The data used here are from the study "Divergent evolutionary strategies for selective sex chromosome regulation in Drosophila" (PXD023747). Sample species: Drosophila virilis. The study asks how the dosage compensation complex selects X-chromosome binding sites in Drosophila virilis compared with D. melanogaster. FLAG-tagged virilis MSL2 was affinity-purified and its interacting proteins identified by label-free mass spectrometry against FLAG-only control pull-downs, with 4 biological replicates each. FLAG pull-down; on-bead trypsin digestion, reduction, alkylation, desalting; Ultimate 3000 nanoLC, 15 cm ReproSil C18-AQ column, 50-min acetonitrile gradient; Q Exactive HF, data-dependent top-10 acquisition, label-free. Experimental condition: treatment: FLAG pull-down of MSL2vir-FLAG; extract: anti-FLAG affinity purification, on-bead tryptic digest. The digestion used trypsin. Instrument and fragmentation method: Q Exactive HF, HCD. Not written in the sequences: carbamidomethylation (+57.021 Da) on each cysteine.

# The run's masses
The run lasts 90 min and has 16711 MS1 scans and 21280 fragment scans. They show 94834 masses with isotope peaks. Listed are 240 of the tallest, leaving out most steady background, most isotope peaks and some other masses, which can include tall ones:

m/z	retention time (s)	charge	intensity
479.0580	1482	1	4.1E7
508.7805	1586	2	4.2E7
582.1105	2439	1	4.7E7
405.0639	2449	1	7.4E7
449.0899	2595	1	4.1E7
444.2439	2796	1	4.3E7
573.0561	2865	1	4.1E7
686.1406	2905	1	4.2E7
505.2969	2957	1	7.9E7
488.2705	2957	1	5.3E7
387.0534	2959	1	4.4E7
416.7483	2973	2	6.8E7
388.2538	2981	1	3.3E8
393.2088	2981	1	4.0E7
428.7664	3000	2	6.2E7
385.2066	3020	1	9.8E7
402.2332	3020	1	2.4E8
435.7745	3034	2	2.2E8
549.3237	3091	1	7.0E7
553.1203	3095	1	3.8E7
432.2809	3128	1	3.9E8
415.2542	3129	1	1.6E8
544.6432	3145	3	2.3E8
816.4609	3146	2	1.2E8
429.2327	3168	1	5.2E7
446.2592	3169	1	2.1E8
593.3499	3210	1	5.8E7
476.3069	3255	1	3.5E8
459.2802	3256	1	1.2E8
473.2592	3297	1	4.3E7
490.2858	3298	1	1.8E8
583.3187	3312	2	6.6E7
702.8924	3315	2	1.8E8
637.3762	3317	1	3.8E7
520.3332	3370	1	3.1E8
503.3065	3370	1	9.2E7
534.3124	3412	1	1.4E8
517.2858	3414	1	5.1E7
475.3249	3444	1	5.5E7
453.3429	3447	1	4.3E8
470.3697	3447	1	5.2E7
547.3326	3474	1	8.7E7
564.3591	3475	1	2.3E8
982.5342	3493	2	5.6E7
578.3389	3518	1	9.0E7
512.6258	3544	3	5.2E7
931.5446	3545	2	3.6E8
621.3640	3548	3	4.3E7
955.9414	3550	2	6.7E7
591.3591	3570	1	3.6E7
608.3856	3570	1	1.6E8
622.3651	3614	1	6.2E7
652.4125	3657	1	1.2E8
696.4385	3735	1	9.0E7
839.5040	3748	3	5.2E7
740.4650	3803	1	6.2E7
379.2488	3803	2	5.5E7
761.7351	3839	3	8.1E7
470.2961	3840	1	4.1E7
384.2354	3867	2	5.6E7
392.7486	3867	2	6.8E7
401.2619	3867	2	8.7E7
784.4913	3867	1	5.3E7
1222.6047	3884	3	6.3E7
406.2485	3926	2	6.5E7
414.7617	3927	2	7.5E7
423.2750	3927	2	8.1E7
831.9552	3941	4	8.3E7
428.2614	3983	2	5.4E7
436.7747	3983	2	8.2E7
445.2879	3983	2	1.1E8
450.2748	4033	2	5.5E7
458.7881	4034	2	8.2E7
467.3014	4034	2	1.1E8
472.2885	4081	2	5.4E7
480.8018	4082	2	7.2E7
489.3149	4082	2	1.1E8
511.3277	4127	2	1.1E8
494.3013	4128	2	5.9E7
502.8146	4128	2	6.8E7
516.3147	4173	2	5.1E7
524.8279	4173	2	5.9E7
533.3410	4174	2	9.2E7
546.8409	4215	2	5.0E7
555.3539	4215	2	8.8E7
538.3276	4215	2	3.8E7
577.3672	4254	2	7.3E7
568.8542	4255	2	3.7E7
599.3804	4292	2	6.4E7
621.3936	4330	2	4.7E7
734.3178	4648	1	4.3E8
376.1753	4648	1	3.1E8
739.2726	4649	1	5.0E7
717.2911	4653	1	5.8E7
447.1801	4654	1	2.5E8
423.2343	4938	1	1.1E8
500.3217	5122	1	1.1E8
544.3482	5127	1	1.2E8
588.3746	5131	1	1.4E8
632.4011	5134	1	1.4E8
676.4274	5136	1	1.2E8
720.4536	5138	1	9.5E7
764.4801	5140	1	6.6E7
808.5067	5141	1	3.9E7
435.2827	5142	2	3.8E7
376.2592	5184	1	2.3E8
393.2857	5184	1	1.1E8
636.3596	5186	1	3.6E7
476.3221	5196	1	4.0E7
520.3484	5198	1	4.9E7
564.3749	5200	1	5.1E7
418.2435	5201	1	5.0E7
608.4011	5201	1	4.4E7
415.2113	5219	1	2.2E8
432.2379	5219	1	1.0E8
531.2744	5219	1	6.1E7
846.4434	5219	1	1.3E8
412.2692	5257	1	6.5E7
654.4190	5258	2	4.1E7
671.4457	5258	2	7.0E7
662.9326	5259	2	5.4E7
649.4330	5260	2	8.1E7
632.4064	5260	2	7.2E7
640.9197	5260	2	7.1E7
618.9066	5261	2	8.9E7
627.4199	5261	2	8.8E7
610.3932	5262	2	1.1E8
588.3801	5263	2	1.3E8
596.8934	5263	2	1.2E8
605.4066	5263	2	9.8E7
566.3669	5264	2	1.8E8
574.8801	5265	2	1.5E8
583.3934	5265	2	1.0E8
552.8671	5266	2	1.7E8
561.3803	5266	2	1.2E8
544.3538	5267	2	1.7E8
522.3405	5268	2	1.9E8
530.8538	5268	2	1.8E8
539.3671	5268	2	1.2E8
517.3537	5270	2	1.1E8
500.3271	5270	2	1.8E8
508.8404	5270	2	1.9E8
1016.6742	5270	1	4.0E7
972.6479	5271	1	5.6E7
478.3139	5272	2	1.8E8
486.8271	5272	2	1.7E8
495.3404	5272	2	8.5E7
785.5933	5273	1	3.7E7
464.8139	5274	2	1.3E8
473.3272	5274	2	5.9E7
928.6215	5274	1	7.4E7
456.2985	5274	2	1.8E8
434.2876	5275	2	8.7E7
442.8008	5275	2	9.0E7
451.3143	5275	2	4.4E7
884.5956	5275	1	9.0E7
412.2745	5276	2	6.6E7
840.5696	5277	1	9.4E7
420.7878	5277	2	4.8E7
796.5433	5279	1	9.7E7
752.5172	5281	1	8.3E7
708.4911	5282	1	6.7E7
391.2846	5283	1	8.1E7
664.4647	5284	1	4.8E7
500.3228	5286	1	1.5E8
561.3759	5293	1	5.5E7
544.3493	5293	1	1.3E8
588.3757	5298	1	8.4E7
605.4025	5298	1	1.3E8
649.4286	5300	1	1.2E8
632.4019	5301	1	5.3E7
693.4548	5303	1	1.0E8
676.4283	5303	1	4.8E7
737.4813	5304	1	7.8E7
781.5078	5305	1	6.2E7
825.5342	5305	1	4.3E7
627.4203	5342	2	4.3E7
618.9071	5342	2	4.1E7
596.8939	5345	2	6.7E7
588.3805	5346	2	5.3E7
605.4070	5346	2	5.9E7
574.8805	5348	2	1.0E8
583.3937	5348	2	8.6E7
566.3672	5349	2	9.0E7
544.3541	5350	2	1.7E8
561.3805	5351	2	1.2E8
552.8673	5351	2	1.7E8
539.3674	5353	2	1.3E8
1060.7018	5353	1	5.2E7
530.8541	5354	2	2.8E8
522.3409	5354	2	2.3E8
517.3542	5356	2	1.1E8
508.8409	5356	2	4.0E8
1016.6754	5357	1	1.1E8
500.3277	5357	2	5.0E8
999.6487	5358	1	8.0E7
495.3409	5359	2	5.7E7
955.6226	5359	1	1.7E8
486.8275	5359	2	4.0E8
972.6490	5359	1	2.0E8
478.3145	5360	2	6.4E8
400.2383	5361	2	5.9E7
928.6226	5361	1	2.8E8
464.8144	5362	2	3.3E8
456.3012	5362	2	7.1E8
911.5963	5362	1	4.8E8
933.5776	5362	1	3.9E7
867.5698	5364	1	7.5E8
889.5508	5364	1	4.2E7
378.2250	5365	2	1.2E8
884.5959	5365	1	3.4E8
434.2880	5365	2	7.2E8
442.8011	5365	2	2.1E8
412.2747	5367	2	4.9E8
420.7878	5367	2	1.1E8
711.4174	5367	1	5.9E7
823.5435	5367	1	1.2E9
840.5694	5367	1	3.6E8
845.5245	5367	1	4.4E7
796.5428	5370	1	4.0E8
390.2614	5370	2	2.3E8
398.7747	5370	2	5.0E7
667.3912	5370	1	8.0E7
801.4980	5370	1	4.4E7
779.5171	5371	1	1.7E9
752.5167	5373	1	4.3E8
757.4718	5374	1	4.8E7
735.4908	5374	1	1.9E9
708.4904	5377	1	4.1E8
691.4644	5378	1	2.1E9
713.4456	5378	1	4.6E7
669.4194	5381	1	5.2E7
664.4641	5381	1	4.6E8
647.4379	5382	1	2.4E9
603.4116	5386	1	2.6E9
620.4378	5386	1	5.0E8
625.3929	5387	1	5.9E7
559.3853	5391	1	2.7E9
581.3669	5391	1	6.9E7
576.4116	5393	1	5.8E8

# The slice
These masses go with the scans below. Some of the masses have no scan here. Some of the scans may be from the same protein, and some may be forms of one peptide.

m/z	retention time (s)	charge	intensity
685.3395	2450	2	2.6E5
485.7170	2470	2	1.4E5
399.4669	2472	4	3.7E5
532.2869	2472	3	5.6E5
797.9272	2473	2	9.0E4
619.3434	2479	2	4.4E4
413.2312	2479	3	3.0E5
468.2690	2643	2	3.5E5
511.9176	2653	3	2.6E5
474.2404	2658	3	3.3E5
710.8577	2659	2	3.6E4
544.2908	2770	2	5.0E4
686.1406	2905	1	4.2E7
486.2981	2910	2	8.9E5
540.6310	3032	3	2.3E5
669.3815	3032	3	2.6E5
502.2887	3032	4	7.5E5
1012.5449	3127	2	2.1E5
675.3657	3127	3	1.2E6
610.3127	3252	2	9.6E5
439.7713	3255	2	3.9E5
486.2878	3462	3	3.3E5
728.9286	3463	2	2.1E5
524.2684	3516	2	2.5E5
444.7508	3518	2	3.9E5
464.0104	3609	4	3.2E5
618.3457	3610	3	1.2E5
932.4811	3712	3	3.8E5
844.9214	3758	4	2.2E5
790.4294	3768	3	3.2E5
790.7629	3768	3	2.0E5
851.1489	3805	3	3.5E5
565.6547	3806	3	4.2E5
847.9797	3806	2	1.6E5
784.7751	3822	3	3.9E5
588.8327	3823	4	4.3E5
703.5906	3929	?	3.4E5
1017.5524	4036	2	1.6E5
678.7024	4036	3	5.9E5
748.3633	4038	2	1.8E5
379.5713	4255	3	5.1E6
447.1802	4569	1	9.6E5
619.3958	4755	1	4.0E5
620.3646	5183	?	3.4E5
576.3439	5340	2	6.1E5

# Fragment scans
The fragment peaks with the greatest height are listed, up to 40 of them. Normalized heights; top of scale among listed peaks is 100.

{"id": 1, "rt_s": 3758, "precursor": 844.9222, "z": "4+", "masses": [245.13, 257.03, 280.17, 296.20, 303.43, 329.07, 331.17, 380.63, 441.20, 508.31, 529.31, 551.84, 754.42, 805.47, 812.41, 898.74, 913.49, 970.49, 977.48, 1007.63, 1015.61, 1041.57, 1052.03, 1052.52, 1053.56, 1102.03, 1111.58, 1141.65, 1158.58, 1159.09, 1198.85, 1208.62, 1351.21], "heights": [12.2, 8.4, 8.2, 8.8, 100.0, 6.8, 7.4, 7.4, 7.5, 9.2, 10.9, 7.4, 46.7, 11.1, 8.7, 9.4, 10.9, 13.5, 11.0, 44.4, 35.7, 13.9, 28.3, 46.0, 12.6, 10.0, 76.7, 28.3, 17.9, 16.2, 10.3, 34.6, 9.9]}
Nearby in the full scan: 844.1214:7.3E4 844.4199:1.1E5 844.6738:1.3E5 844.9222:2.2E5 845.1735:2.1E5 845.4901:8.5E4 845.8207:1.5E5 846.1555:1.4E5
Peptide candidates:
* MLATGSNEGVVNVYDYESIYKSTVPQPEKR as its M+2 isotope (55%)
From: U3 small nucleolar RNA-associated protein 18 homolog (Dvir\GJ14994, B4MFP9), if the peptide is right
Assigned peaks:
y(4)	529.31
y(6)	754.42
y(9)	1041.57
y(16)^2	970.49
y(17)^2	1052.03
y(19)^2	1158.58
b(2)	245.13
y(17)^2 M+1	1052.52

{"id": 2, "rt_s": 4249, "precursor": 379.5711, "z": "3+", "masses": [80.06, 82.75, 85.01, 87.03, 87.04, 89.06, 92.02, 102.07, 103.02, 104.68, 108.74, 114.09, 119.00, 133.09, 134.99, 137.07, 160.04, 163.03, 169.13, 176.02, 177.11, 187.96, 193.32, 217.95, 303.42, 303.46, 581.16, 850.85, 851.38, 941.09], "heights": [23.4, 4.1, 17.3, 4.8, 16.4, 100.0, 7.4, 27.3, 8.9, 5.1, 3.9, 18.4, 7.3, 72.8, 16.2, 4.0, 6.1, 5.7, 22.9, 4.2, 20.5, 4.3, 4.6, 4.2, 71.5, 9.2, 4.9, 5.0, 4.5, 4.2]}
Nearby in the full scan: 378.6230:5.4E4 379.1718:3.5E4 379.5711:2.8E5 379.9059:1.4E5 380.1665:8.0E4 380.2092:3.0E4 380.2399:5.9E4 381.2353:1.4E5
Peptide candidates: unidentified

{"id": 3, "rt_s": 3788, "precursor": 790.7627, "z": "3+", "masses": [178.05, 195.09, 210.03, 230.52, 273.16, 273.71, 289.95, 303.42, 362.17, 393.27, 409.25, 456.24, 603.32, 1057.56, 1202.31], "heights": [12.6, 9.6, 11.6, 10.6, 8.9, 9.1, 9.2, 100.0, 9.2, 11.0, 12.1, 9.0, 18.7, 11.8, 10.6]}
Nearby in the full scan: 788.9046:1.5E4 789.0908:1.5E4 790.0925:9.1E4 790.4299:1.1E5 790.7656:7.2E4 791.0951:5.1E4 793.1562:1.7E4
Peptide candidates:
* GHPPTIPPNSTLVFDVELKAVH as its M+2 isotope (60%)
From: FK506-binding protein (Dvir\GJ14288, B4MBJ9), if the peptide is right
Assigned peaks:
y(9)	1057.56
b(2)	195.09
b(6)	603.32
b(9)^2	456.24

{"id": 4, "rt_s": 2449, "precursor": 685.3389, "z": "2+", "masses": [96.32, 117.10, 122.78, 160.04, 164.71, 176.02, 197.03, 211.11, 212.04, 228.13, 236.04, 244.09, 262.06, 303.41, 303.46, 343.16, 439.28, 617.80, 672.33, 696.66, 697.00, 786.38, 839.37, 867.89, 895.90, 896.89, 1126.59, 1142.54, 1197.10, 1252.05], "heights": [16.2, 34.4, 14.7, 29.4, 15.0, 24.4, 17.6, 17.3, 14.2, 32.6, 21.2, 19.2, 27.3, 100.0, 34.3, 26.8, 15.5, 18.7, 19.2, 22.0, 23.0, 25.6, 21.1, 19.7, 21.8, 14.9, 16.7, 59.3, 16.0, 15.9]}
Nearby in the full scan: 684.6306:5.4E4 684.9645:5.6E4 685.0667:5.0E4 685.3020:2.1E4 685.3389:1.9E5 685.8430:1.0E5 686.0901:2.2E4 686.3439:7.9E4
Peptide candidates:
* VQDLQNGNGPEAK (90%)
From: FK506-binding protein (Dvir\GJ14288, B4MBJ9)
Assigned peaks:
y(7)	672.33
y(8)	786.38
y(11)	1142.54
b(2)	228.13
b(3)	343.16
b(2)-NH3	211.11

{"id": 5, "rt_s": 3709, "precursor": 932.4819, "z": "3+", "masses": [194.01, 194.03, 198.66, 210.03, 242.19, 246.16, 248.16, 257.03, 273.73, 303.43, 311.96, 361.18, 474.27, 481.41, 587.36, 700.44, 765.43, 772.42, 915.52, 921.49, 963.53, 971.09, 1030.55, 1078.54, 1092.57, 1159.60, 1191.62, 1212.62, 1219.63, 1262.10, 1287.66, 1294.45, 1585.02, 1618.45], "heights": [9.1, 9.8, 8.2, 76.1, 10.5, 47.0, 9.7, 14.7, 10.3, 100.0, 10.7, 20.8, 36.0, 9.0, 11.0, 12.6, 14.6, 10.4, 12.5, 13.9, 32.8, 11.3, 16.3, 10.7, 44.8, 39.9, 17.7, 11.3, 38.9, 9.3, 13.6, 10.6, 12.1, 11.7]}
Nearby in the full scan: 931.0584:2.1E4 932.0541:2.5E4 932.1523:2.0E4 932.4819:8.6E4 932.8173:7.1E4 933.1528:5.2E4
Peptide candidates:
* LLAHNTALEEVSTQQEDSQLLLDAR as its M+1 isotope (99%)
From: Uncharacterized protein, isoform A (Dvir\GJ17334, B4LUL4)
Assigned peaks:
y(2)	246.16
y(3)	361.18
y(4)	474.27
y(5)	587.36
y(6)	700.44
y(8)	915.52
y(9)	1030.55
y(10)	1159.60
y(11)	1287.66
b(9)	963.53
b(10)	1092.57
b(11)	1191.62

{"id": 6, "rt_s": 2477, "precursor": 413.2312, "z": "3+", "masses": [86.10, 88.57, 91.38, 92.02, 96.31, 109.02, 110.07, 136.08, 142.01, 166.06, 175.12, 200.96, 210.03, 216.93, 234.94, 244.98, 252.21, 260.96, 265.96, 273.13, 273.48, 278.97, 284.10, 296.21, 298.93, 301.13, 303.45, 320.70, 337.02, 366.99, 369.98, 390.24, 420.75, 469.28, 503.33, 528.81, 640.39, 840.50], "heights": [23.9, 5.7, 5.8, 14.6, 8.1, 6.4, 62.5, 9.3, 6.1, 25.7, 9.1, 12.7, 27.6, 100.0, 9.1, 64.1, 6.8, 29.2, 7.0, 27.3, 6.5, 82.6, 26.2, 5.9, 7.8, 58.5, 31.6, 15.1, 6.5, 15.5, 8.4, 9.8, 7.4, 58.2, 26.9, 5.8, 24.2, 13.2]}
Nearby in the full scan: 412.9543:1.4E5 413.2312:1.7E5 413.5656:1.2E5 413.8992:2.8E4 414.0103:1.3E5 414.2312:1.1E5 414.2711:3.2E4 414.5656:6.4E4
Peptide candidates:
* YHPSLHLSKR (99%)
From: SAM-dependent MTase RsmB/NOP-type domain-containing protein (Dvir\GJ18081, B4MDU5)
Assigned peaks:
y(1)	175.12
y(3)	390.24
y(4)	503.33
y(5)	640.39
y(5)^2	320.70
y(7)	840.50
y(7)^2	420.75
y(8)^2	469.28
b(2)	301.13
y(9)-H2O^2	528.81
a(2)	273.13
imm L/I	86.10
imm H	110.07
imm Y	136.08

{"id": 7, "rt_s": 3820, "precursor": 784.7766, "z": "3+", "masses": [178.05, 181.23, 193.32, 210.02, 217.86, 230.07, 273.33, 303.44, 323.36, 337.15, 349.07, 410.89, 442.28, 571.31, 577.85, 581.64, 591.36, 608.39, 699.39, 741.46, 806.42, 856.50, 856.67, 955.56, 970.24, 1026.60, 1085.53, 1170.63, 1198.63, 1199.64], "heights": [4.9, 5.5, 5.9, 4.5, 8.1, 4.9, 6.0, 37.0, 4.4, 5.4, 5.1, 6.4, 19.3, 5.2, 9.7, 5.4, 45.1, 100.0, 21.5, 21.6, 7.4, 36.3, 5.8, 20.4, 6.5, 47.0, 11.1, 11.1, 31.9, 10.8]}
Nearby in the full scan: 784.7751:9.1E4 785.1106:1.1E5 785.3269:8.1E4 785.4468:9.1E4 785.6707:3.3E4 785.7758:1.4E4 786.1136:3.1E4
Peptide candidates:
* VSVREPMQTGIKAVDSLVPIGR (90%)
From: ATP synthase subunit alpha (Dvir\GJ22050, B4LIV0)
Assigned peaks:
y(7)	741.46
y(8)	856.50
y(9)	955.56
y(10)	1026.60
y(11)^2	577.85
b(4)	442.28
b(5)	571.31
b(10)	1085.53
b(11)	1198.63
b(13)^2	699.39
b(15)^2	806.42
a(11)	1170.63

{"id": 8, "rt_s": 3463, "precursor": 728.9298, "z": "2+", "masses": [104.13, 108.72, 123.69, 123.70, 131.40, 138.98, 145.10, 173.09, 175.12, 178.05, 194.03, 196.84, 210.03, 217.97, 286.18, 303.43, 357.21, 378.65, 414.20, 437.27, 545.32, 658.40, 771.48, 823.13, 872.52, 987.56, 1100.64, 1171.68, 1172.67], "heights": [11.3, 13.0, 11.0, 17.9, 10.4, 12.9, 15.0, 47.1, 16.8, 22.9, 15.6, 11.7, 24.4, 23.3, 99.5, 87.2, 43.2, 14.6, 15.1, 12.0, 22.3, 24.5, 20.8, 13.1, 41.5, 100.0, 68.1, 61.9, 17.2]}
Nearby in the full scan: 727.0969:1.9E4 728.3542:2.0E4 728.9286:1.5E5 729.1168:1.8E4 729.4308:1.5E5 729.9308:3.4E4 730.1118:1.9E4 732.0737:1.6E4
Peptide candidates:
* TALAIDTIINQKR (99%)
From: ATP synthase subunit alpha (Dvir\GJ22050, B4LIV0)
Assigned peaks:
y(1)	175.12
y(4)	545.32
y(5)	658.40
y(6)	771.48
y(8)	987.56
y(9)	1100.64
y(10)	1171.68
b(2)	173.09
b(3)	286.18
b(4)	357.21
a(2)	145.10

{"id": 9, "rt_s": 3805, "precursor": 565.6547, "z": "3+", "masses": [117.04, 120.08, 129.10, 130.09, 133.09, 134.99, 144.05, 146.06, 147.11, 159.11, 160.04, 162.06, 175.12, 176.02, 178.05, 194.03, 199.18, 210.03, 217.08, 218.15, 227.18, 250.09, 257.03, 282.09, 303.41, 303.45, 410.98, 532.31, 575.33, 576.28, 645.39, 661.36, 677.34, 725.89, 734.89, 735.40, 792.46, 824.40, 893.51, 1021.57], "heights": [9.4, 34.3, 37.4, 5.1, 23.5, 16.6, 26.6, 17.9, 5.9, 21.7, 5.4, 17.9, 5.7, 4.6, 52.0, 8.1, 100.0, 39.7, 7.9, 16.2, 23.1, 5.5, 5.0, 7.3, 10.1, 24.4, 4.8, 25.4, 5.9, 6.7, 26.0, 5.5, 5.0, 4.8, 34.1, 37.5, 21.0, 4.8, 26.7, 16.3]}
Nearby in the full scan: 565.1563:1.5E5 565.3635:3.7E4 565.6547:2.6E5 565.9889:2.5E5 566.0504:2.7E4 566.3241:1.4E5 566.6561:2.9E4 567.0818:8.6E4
Peptide candidates:
* LIFGDKQTFLSNLAK (99%)
From: U3 small nucleolar RNA-associated protein 18 homolog (Dvir\GJ14994, B4MFP9)
Assigned peaks:
y(1)	147.11
y(2)	218.15
y(5)	532.31
y(6)	645.39
y(7)	792.46
y(8)	893.51
y(9)	1021.57
y(10)^2	575.33
y(12)^2	661.36
y(13)^2	734.89
b(2)	227.18
y(1)-H2O	129.10
y(1)-NH3	130.09
y(13)-H2O^2	725.89
a(2)	199.18
imm F	120.08
y(13)^2 M+1	735.40

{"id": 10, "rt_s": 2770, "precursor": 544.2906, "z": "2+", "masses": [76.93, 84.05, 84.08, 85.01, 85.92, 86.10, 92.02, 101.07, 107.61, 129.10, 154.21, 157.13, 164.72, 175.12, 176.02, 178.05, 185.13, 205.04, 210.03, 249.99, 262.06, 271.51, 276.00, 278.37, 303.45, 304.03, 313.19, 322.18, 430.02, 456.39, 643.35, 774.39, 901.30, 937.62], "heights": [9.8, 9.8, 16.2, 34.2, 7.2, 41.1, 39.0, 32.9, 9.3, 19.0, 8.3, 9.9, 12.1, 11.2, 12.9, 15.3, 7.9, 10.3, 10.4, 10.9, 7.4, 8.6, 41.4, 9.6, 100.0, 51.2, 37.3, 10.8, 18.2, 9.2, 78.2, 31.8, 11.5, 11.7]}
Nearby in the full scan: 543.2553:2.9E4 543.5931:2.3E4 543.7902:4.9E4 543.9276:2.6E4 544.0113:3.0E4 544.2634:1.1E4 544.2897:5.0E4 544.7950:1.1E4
Peptide candidates:
* LAQMPVNGTR as its M+1 isotope (65%)
From: Uncharacterized protein, isoform A (Dvir\GJ17334, B4LUL4), if the peptide is right
Assigned peaks:
y(1)	175.12
y(6)	643.35
y(6)^2	322.18
y(7)	774.39
b(2)	185.13
b(3)	313.19
a(2)	157.13
imm Q-NH3	84.05
imm L/I	86.10
imm Q	101.07

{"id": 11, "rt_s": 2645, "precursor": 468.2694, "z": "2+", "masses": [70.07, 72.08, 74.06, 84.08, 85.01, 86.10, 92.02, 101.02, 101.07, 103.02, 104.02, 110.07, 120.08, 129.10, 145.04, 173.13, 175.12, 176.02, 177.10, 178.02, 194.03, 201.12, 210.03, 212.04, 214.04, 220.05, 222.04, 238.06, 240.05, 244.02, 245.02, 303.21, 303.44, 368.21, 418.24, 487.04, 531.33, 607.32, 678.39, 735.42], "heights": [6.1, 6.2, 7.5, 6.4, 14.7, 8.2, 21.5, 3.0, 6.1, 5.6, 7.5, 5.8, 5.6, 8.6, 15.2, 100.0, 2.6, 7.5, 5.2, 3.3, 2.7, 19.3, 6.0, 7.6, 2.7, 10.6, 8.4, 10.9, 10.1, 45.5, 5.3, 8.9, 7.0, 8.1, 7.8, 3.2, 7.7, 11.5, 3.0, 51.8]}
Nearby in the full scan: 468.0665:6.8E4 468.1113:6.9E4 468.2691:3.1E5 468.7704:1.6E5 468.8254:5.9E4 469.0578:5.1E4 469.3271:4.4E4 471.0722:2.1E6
Peptide candidates:
* TVGFIDRK (99%)
From: U3 small nucleolar RNA-associated protein 18 homolog (Dvir\GJ14994, B4MFP9)
Assigned peaks:
y(2)	303.21
y(3)	418.24
y(4)	531.33
y(5)	678.39
y(6)	735.42
y(6)^2	368.21
b(2)	201.12
y(1)-H2O	129.10
a(1)	74.06
a(2)	173.13
imm V	72.08
imm K-NH3	84.08
imm L/I	86.10
imm F	120.08

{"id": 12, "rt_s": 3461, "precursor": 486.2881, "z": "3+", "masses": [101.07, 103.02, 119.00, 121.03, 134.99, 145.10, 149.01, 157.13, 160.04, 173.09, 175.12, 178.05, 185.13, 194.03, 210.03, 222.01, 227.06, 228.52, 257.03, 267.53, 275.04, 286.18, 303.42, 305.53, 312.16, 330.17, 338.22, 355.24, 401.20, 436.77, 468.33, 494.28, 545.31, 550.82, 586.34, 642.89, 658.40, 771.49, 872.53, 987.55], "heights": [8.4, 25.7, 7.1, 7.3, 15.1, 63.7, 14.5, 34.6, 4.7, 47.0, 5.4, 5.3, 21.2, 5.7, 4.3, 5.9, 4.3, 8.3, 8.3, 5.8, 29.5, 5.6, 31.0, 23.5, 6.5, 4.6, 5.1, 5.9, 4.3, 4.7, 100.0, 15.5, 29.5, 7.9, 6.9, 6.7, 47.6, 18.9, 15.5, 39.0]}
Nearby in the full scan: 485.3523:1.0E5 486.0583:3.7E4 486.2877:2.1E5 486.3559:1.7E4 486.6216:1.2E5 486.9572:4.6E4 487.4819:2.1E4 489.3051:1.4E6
Same neutral mass as scan 8, in a different charge state and at about the same time. Shared peaks include that scan's b(2), b(3), y(1), y(4), y(5), y(6) and y(8).
Peptide candidates:
* TALAIDTIINQKR (99%)
From: ATP synthase subunit alpha (Dvir\GJ22050, B4LIV0)
Assigned peaks:
y(1)	175.12
y(4)	545.31
y(5)	658.40
y(6)	771.49
y(7)	872.53
y(7)^2	436.77
y(8)	987.55
y(8)^2	494.28
y(9)^2	550.82
y(10)^2	586.34
y(11)^2	642.89
b(2)	173.09
b(3)	286.18
a(2)	145.10
AL-CO internal	157.13
AL internal	185.13
IDT-H2O internal	312.16
IDT internal	330.17
AIDT internal	401.20
imm Q	101.07

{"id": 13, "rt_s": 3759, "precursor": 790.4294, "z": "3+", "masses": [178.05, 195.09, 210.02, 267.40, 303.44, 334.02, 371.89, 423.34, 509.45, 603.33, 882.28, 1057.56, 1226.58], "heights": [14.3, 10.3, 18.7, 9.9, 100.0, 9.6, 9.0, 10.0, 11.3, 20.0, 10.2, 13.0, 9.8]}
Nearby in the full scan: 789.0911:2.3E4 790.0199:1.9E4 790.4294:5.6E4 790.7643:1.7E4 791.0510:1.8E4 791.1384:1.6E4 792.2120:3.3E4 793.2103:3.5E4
Peptide candidates:
* GHPPTIPPNSTLVFDVELKAVH as its M+1 isotope (60%)
From: FK506-binding protein (Dvir\GJ14288, B4MBJ9), if the peptide is right
Assigned peaks:
y(9)	1057.56
b(2)	195.09
b(6)	603.33

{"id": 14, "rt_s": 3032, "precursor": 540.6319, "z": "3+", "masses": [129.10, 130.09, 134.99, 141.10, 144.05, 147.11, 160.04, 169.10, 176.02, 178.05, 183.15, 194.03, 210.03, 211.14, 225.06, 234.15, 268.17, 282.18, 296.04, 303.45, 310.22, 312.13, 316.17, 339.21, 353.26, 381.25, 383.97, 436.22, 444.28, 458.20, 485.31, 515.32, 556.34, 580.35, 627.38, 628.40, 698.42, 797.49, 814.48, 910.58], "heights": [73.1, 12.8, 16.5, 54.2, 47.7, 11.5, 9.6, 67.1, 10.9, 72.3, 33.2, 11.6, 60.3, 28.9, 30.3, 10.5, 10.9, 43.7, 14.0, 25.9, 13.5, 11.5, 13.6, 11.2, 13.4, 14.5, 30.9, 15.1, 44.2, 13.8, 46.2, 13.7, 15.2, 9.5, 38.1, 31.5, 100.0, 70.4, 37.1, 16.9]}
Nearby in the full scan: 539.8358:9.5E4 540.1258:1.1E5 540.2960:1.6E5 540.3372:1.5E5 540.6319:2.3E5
Peptide candidates:
* SSHLDHKWLAPLSK as its M+1 isotope (90%)
From: Uncharacterized protein, isoform B (Dvir\GJ16002, A0A0Q9WDH8)
Assigned peaks:
y(1)	147.11
y(2)	234.15
y(4)	444.28
y(5)	515.32
y(6)	628.40
y(7)	814.48
b(3)	312.13
y(1)-H2O	129.10
y(1)-NH3	130.09

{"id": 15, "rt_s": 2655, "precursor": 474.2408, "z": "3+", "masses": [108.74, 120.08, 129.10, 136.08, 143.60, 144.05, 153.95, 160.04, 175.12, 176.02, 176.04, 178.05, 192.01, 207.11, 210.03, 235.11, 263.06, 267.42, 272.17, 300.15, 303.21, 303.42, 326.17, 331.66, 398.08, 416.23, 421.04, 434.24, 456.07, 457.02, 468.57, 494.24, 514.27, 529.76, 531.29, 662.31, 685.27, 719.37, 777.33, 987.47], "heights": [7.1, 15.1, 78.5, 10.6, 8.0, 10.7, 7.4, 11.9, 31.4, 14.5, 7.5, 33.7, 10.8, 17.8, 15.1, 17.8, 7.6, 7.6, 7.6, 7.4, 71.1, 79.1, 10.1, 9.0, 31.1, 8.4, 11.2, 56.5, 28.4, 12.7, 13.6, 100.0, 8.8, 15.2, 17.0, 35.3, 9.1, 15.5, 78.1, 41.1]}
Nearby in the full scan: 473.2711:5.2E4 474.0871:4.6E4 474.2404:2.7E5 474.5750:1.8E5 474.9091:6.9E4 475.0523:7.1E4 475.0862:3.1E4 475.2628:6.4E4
Peptide candidates:
* KSFAPLDDEDKR (99%)
From: SAM-dependent MTase RsmB/NOP-type domain-containing protein (Dvir\GJ18081, B4MDU5)
Assigned peaks:
y(1)	175.12
y(2)	303.21
y(5)	662.31
y(5)^2	331.66
y(6)	777.33
y(8)	987.47
y(8)^2	494.24
y(9)^2	529.76
b(4)	434.24
b(5)	531.29
y(2)-NH3^2	143.60
b(4)-H2O	416.23
b(5)-NH3	514.27
precursor-NH3^3	468.57
SF-CO internal	207.11
SF internal	235.11
PLD internal	326.17
PLDDED internal	685.27
imm F	120.08

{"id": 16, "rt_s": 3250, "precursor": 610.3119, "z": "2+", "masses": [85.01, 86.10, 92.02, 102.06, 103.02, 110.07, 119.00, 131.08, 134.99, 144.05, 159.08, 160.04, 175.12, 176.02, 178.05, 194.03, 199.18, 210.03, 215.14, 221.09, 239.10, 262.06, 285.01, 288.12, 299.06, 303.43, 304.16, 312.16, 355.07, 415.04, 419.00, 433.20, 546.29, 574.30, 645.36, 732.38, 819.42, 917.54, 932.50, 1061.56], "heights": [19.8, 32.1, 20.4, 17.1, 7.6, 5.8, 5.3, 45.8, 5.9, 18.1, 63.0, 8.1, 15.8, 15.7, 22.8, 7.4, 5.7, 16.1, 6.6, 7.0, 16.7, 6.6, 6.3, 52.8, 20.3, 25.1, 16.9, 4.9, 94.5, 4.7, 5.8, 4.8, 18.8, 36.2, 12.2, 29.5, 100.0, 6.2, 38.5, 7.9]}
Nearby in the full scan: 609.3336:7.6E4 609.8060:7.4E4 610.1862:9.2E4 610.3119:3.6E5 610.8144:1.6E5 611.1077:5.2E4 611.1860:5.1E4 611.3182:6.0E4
Peptide candidates:
* SAEISSVLEER (99%)
From: ATP synthase subunit alpha (Dvir\GJ22050, B4LIV0)
Assigned peaks:
y(1)	175.12
y(2)	304.16
y(3)	433.20
y(4)	546.29
y(5)	645.36
y(6)	732.38
y(7)	819.42
y(8)	932.50
y(9)	1061.56
b(2)	159.08
b(3)	288.12
a(2)	131.08
imm L/I	86.10
imm E	102.06

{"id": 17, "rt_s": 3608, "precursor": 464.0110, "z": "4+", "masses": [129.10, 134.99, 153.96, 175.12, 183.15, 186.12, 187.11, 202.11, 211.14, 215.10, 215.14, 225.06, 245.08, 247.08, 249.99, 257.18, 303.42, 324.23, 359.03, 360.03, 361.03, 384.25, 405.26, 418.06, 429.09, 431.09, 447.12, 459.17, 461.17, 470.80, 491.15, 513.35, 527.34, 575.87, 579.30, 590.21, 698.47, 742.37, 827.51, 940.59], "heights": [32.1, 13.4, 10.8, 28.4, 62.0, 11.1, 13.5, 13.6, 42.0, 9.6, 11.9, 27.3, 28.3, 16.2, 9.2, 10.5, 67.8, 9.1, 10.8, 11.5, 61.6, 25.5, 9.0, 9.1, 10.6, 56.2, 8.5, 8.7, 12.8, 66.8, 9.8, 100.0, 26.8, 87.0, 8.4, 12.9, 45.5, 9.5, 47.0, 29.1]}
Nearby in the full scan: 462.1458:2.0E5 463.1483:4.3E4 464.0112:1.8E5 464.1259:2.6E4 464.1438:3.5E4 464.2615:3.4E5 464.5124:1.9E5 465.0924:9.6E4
Peptide candidates:
* MDVDELPLLEGKPIKR (99%)
From: SAM-dependent MTase RsmB/NOP-type domain-containing protein (Dvir\GJ18081, B4MDU5)
Assigned peaks:
y(1)	175.12
y(4)	513.35
y(4)^2	257.18
y(6)	698.47
y(7)	827.51
y(8)	940.59
y(8)^2	470.80
y(9)^2	527.34
y(10)^2	575.87
y(10)^3	384.25
b(2)	247.08
b(4)	461.17
b(5)	590.21
y(7)-H2O^2	405.26
LP-CO internal	183.15
GK internal	186.12
DV-CO internal	187.11
LP internal	211.14
DV internal	215.10
DE internal	245.08
LPL internal	324.23
DVDE internal	459.17

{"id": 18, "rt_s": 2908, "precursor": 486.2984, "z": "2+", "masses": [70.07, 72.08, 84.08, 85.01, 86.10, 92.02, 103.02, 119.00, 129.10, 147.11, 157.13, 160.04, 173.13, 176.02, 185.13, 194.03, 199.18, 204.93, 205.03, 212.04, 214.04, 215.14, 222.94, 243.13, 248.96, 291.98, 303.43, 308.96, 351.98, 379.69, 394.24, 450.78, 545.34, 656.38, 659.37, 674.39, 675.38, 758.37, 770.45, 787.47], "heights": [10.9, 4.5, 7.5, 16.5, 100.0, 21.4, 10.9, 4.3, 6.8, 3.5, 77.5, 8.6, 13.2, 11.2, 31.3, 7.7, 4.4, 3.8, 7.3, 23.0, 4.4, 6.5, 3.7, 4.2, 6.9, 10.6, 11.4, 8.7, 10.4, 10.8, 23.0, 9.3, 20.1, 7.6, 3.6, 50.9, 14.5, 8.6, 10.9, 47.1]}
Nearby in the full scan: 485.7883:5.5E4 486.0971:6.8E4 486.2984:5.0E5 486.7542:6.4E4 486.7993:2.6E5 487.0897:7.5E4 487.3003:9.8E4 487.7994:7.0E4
Peptide candidates:
* ALIELREK (99%)
From: 40S ribosomal protein S25 (Dvir\GJ10295, B4M472)
Assigned peaks:
y(1)	147.11
y(4)	545.34
y(5)	674.39
y(6)	787.47
y(6)^2	394.24
y(7)^2	450.78
b(2)	185.13
y(1)-H2O	129.10
y(5)-H2O	656.38
y(6)-NH3	770.45
a(2)	157.13
IE-CO internal	215.14
IE internal	243.13
imm K-NH3	84.08
imm L/I	86.10

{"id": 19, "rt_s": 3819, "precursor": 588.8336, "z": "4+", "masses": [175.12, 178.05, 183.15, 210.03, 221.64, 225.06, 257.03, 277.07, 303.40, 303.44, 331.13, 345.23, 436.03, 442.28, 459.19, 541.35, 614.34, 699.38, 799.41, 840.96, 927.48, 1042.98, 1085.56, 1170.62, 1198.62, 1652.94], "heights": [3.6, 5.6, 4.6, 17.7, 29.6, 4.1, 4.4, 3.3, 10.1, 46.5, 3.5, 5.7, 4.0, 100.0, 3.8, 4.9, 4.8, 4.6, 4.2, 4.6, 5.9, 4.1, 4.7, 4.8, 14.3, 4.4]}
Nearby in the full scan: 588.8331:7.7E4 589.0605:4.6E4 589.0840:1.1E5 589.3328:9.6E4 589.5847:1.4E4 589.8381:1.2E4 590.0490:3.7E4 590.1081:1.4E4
Same neutral mass as scan 7, in a different charge state and at about the same time. Shared peaks include scan 7's b(4), b(10), b(11) and b(13)^2.
Peptide candidates:
* VSVREPMQTGIKAVDSLVPIGR (90%)
From: ATP synthase subunit alpha (Dvir\GJ22050, B4LIV0)
Assigned peaks:
y(1)	175.12
y(3)	345.23
y(5)	541.35
b(4)	442.28
b(4)^2	221.64
b(7)	799.41
b(8)	927.48
b(10)	1085.56
b(11)	1198.62
b(13)^2	699.38

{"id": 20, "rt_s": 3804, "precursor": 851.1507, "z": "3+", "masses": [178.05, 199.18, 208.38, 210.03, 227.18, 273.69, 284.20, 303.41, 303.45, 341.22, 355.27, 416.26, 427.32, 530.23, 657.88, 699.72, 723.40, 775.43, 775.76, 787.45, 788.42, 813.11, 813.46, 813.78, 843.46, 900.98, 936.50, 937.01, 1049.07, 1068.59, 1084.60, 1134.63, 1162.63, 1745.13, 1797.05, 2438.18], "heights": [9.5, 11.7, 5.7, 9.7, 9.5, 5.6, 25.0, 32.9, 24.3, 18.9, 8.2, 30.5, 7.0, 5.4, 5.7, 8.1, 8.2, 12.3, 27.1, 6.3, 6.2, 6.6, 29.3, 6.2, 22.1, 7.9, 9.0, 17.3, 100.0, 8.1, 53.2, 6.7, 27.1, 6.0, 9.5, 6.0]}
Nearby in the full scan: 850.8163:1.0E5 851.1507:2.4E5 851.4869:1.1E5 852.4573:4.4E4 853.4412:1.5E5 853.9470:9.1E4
Peptide candidates:
* ILGVAPKADLEETGRVLSIGDGIAR as its M+1 isotope (90%)
From: ATP synthase subunit alpha (Dvir\GJ22050, B4LIV0)
Assigned peaks:
y(4)	416.26
y(8)	788.42
y(13)^2	657.88
y(16)^2	843.46
y(17)^2	900.98
y(18)^2	936.50
y(20)^2	1049.07
y(21)^2	1084.60
y(23)^2	1162.63
y(23)^3	775.43
b(2)	227.18
b(3)	284.20
a(2)	199.18
LGVA internal	341.22

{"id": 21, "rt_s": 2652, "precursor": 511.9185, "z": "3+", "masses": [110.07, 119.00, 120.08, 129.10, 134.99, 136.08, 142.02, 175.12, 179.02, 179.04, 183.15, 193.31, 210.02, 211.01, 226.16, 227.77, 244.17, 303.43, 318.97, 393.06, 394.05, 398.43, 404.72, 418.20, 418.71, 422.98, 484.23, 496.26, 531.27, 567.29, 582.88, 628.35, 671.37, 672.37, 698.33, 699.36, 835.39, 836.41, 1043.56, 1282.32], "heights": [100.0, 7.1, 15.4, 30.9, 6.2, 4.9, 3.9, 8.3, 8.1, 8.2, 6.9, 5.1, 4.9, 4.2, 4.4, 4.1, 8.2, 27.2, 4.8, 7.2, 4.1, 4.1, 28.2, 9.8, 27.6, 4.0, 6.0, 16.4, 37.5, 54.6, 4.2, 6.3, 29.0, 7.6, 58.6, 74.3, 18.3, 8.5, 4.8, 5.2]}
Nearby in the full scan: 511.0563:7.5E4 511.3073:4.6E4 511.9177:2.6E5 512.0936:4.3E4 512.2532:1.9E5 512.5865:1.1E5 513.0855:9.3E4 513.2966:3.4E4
Peptide candidates:
* RITCPAHMAYGTR (99%)
From: FK506-binding protein (Dvir\GJ14288, B4MBJ9)
Assigned peaks:
y(1)	175.12
y(4)	496.26
y(5)	567.29
y(6)	698.33
y(7)	835.39
y(7)^2	418.20
b(4)	531.27
b(6)	699.36
b(7)	836.41
b(7)^2	418.71
b(8)^2	484.23
imm H	110.07
imm Y	136.08

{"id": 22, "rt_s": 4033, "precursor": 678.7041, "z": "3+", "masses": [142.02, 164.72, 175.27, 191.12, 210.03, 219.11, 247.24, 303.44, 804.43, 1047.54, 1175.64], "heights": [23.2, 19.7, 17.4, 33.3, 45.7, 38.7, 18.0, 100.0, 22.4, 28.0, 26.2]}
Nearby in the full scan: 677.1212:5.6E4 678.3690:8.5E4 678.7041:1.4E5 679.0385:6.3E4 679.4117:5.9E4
Peptide candidates:
* FALGAGEVIKGWDVGVVGMK as its M+1 isotope (60%)
From: FK506-binding protein (Dvir\GJ14288, B4MBJ9), if the peptide is right
Assigned peaks:
y(8)	804.43
y(10)	1047.54
y(11)	1175.64
b(2)	219.11
a(2)	191.12

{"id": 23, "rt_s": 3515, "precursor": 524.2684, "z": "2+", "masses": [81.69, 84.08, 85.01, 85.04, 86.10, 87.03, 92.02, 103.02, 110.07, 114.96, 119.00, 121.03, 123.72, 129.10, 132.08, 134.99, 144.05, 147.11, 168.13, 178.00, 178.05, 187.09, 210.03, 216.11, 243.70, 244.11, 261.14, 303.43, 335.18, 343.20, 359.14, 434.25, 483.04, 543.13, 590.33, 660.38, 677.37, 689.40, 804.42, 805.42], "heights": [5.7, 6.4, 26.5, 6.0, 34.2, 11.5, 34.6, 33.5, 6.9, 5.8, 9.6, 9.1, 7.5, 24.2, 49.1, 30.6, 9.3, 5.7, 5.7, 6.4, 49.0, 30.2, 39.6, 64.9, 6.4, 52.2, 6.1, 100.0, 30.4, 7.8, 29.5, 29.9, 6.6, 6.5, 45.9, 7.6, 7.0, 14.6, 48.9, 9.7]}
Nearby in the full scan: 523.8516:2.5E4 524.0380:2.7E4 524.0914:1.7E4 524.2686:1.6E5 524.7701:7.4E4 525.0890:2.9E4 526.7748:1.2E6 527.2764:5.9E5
Peptide candidates:
* GWDVGVVGMK (99%)
From: FK506-binding protein (Dvir\GJ14288, B4MBJ9)
Assigned peaks:
y(1)	147.11
y(3)	335.18
y(4)	434.25
y(6)	590.33
y(7)	689.40
y(8)	804.42
b(2)	244.11
b(3)	359.14
y(1)-H2O	129.10
a(2)	216.11
imm K-NH3	84.08

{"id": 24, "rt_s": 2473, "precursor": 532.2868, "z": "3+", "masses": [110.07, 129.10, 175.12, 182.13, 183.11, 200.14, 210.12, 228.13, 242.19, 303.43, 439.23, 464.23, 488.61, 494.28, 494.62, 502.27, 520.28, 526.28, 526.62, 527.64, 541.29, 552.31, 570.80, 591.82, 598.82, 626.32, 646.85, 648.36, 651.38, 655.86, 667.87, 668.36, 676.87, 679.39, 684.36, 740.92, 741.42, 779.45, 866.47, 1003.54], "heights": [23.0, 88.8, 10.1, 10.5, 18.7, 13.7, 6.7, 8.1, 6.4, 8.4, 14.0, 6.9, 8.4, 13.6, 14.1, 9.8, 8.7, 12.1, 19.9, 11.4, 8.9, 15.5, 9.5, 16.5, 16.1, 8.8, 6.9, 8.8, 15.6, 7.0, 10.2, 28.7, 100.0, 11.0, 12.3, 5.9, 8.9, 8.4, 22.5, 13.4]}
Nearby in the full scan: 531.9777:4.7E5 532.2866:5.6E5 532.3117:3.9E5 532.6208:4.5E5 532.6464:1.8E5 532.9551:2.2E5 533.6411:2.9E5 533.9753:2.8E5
Peptide candidates:
* QVVQHHSQVIYTR (99%)
From: 40S ribosomal protein S25 (Dvir\GJ10295, B4M472)
Assigned peaks:
y(1)	175.12
y(3)	439.23
y(4)	552.31
y(5)	651.38
y(6)	779.45
y(7)	866.47
y(8)	1003.54
y(8)^2	502.27
y(9)^2	570.80
y(11)^2	684.36
b(2)	228.13
y(10)-NH3^2	626.32
b(2)-H2O	210.12
b(8)-NH3^2	464.23
a(2)	200.14
precursor-H2O^3	526.28
precursor-NH3^3	526.62
imm H	110.07

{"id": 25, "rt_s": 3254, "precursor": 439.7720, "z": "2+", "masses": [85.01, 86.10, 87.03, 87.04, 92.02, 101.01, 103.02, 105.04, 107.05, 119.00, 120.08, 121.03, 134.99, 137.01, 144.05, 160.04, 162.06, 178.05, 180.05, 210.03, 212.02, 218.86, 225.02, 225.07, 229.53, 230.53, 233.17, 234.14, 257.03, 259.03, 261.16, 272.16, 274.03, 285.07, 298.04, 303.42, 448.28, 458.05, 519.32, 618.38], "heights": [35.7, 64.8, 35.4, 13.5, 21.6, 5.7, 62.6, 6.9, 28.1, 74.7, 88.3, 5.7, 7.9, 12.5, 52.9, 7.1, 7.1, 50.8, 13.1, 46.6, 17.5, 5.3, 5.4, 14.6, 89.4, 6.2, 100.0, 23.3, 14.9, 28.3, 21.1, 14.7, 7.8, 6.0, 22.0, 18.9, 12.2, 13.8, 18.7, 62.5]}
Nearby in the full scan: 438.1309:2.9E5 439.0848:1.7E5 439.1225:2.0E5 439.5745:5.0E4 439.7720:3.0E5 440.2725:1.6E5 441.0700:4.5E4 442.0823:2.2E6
Peptide candidates:
* FIVATLSK (95%)
From: FK506-binding protein (Dvir\GJ14288, B4MBJ9)
Assigned peaks:
y(2)	234.14
y(4)	448.28
y(5)	519.32
y(6)	618.38
b(2)	261.16
a(2)	233.17
VAT internal	272.16
imm L/I	86.10
imm F	120.08

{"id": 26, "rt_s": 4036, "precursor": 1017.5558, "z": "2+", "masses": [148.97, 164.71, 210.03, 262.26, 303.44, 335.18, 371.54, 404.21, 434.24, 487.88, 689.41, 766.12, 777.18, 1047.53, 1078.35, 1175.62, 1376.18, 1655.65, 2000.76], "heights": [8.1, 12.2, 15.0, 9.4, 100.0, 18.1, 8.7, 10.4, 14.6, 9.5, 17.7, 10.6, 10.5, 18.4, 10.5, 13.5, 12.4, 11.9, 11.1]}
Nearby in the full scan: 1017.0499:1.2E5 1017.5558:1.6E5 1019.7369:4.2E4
Peptide candidates:
* FALGAGEVIKGWDVGVVGMK as its M+1 isotope (90%)
From: FK506-binding protein (Dvir\GJ14288, B4MBJ9)
Assigned peaks:
y(3)	335.18
y(4)	434.24
y(7)	689.41
y(10)	1047.53
y(11)	1175.62

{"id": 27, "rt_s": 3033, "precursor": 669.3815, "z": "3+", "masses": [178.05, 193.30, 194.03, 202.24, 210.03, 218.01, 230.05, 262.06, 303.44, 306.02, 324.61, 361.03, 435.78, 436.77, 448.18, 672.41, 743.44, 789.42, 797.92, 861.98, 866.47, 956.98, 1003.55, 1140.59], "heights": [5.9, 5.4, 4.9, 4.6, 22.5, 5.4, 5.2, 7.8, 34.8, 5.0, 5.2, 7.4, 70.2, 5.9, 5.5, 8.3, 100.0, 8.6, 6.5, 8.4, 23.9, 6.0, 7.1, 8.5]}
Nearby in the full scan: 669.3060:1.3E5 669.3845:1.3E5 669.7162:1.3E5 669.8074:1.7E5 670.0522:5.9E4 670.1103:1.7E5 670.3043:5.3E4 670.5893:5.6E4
Peptide candidates:
* GLIKQVVQHHSQVIYTR (90%)
From: 40S ribosomal protein S25 (Dvir\GJ10295, B4M472)
Assigned peaks:
y(7)	866.47
y(9)	1140.59
y(13)^2	797.92
y(14)^2	861.98
y(13)-NH3^2	789.42

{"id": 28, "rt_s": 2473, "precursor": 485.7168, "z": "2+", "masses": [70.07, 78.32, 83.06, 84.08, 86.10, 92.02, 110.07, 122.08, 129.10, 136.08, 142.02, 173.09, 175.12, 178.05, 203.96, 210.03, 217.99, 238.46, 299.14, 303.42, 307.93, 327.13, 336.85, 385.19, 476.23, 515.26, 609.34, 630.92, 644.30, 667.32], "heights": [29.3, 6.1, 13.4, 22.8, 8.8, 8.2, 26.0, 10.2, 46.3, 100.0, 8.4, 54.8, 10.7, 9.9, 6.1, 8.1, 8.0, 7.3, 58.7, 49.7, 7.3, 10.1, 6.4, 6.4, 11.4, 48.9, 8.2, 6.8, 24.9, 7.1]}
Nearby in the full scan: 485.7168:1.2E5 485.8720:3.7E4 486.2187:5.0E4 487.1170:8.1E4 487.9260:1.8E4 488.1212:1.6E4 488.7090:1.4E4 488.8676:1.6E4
Peptide candidates:
* YYEPNER (40%)
From: AAA+ ATPase domain-containing protein (Dvir\GJ26024, A0A0Q9W4C3), if the peptide is right
Assigned peaks:
y(1)	175.12
y(4)	515.26
y(5)	644.30
b(2)	327.13
a(2)	299.14
imm P	70.07
imm Y	136.08

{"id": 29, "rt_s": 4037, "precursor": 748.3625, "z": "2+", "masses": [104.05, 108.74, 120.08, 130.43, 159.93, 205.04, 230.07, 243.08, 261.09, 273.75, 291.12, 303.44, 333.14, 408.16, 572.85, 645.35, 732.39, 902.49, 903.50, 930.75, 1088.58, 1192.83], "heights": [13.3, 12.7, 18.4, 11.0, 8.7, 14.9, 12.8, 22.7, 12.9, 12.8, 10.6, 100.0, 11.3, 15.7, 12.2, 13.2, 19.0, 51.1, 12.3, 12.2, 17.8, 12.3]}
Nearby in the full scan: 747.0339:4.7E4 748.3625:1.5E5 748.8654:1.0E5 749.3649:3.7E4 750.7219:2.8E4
Peptide candidates:
* (+42.01)-SMFWGLSMKPNR (90%)
From: FK506-binding protein (Dvir\GJ14288, B4MBJ9)
Assigned peaks:
y(5)	645.35
y(6)	732.39
y(8)	902.49
y(9)	1088.58
b(2)	261.09
b(3)	408.16
b(2)-H2O	243.08
imm M	104.05
imm F	120.08

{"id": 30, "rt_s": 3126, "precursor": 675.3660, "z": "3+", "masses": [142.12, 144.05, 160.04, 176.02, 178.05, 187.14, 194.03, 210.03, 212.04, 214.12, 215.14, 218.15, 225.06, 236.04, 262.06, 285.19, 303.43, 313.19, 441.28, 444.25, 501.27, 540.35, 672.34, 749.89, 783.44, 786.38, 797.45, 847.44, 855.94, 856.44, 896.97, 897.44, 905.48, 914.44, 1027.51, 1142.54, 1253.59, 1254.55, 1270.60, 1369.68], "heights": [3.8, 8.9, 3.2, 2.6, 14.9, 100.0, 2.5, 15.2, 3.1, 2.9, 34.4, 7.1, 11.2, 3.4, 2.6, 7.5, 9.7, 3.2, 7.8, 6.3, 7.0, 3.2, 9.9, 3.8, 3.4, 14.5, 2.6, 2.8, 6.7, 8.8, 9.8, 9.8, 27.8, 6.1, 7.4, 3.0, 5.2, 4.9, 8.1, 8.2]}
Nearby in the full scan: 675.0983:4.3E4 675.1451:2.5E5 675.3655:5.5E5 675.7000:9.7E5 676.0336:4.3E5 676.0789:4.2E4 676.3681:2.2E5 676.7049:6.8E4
Relative to scan 4, this peptide measures about 654.41 Da heavier. Shared peaks include that scan's y(7), y(8) and y(11).
Peptide candidates:
* TIVGGVKVQDLQNGNGPEAK (99%)
From: FK506-binding protein (Dvir\GJ14288, B4MBJ9)
Assigned peaks:
y(2)	218.15
y(4)	444.25
y(5)	501.27
y(7)	672.34
y(8)	786.38
y(9)	914.44
y(10)	1027.51
y(11)	1142.54
y(12)	1270.60
y(13)	1369.68
y(17)^2	855.94
y(18)^2	905.48
b(2)	215.14
y(12)-NH3	1253.59
y(17)-NH3^2	847.44
y(18)-NH3^2	896.97
a(2)	187.14
VGG internal	214.12
GVK internal	285.19
VGGV internal	313.19
y(17)^2 M+1	856.44

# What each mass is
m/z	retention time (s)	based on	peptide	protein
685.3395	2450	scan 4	VQDLQNGNGPEAK	FK506-binding protein (B4MBJ9)
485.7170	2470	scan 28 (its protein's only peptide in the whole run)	YYEPNER (only a guess)	AAA+ ATPase domain-containing protein (A0A0Q9W4C3), if the peptide is right (rests on one peptide)
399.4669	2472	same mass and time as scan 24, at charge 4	QVVQHHSQVIYTR	40S ribosomal protein S25 (B4M472)
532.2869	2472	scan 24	QVVQHHSQVIYTR	40S ribosomal protein S25 (B4M472)
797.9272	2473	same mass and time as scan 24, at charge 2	QVVQHHSQVIYTR	40S ribosomal protein S25 (B4M472)
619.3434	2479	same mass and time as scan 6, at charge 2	YHPSLHLSKR	SAM-dependent MTase RsmB/NOP-type domain-containing protein (B4MDU5)
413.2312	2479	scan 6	YHPSLHLSKR	SAM-dependent MTase RsmB/NOP-type domain-containing protein (B4MDU5)
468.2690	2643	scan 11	TVGFIDRK	U3 small nucleolar RNA-associated protein 18 homolog (B4MFP9)
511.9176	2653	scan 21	RITCPAHMAYGTR	FK506-binding protein (B4MBJ9)
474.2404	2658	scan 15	KSFAPLDDEDKR	SAM-dependent MTase RsmB/NOP-type domain-containing protein (B4MDU5)
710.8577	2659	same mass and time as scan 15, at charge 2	KSFAPLDDEDKR	SAM-dependent MTase RsmB/NOP-type domain-containing protein (B4MDU5)
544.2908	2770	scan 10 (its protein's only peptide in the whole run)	LAQMPVNGTR as its M+1 isotope (uncertain)	Uncharacterized protein, isoform A (B4LUL4), if the peptide is right (rests on one peptide)
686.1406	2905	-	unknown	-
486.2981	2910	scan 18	ALIELREK	40S ribosomal protein S25 (B4M472)
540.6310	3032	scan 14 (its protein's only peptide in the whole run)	SSHLDHKWLAPLSK as its M+1 isotope	Uncharacterized protein, isoform B (A0A0Q9WDH8) (rests on one peptide)
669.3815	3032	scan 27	GLIKQVVQHHSQVIYTR	40S ribosomal protein S25 (B4M472)
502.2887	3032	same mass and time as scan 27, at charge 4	GLIKQVVQHHSQVIYTR	40S ribosomal protein S25 (B4M472)
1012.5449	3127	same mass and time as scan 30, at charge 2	TIVGGVKVQDLQNGNGPEAK	FK506-binding protein (B4MBJ9)
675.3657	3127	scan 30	TIVGGVKVQDLQNGNGPEAK	FK506-binding protein (B4MBJ9)
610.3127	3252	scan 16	SAEISSVLEER	ATP synthase subunit alpha (B4LIV0)
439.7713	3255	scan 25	FIVATLSK	FK506-binding protein (B4MBJ9)
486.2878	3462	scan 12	TALAIDTIINQKR	ATP synthase subunit alpha (B4LIV0)
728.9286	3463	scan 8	TALAIDTIINQKR	ATP synthase subunit alpha (B4LIV0)
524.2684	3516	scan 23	GWDVGVVGMK	FK506-binding protein (B4MBJ9)
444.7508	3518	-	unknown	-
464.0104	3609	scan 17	MDVDELPLLEGKPIKR	SAM-dependent MTase RsmB/NOP-type domain-containing protein (B4MDU5)
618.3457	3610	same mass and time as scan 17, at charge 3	MDVDELPLLEGKPIKR	SAM-dependent MTase RsmB/NOP-type domain-containing protein (B4MDU5)
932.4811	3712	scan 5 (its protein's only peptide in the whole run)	LLAHNTALEEVSTQQEDSQLLLDAR as its M+1 isotope	Uncharacterized protein, isoform A (B4LUL4) (rests on one peptide)
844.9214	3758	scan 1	MLATGSNEGVVNVYDYESIYKSTVPQPEKR as its M+2 isotope (uncertain)	U3 small nucleolar RNA-associated protein 18 homolog (B4MFP9), if the peptide is right
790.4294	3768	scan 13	GHPPTIPPNSTLVFDVELKAVH as its M+1 isotope (uncertain)	FK506-binding protein (B4MBJ9), if the peptide is right
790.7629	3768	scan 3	GHPPTIPPNSTLVFDVELKAVH as its M+2 isotope (uncertain)	FK506-binding protein (B4MBJ9), if the peptide is right
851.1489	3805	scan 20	ILGVAPKADLEETGRVLSIGDGIAR as its M+1 isotope	ATP synthase subunit alpha (B4LIV0)
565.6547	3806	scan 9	LIFGDKQTFLSNLAK	U3 small nucleolar RNA-associated protein 18 homolog (B4MFP9)
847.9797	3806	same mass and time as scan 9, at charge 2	LIFGDKQTFLSNLAK	U3 small nucleolar RNA-associated protein 18 homolog (B4MFP9)
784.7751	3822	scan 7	VSVREPMQTGIKAVDSLVPIGR	ATP synthase subunit alpha (B4LIV0)
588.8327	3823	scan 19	VSVREPMQTGIKAVDSLVPIGR	ATP synthase subunit alpha (B4LIV0)
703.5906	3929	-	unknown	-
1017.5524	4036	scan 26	FALGAGEVIKGWDVGVVGMK as its M+1 isotope	FK506-binding protein (B4MBJ9)
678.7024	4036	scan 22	FALGAGEVIKGWDVGVVGMK as its M+1 isotope (uncertain)	FK506-binding protein (B4MBJ9), if the peptide is right
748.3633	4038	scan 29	(+42.01)-SMFWGLSMKPNR	FK506-binding protein (B4MBJ9)
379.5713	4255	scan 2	probably a PEG-type polymer or detergent, in a series 44.026 Da apart in neutral mass	-
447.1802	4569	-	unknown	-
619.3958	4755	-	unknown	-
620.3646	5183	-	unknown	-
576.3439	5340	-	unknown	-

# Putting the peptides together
- Scans 4, 21, 23, 25, 26, 29 and 30: 7 peptides of FK506-binding protein (Dvir\GJ14288, B4MBJ9). These scans cover residues 2-13, 47-54, 250-269, 300-319 and 325-337 of its 359 residues. Scans 3, 13 and 22 may belong here too.
- Scans 6, 15 and 17: 3 peptides of SAM-dependent MTase RsmB/NOP-type domain-containing protein (Dvir\GJ18081, B4MDU5). These scans cover residues 30-41, 605-614 and 796-811 of its 840 residues.
- Scans 7, 8, 12, 16, 19 and 20: 4 peptides of ATP synthase subunit alpha (Dvir\GJ22050, B4LIV0). These scans cover residues 45-80, 180-201 and 216-228 of its 550 residues.
- Scans 9 and 11: 2 peptides of U3 small nucleolar RNA-associated protein 18 homolog (Dvir\GJ14994, B4MFP9). These scans cover residues 51-65 and 174-181 of its 508 residues. Scan 1 may belong here too.
- Scans 18, 24 and 27: 3 peptides of 40S ribosomal protein S25 (Dvir\GJ10295, B4M472). These scans cover residues 86-110 of its 117 residues.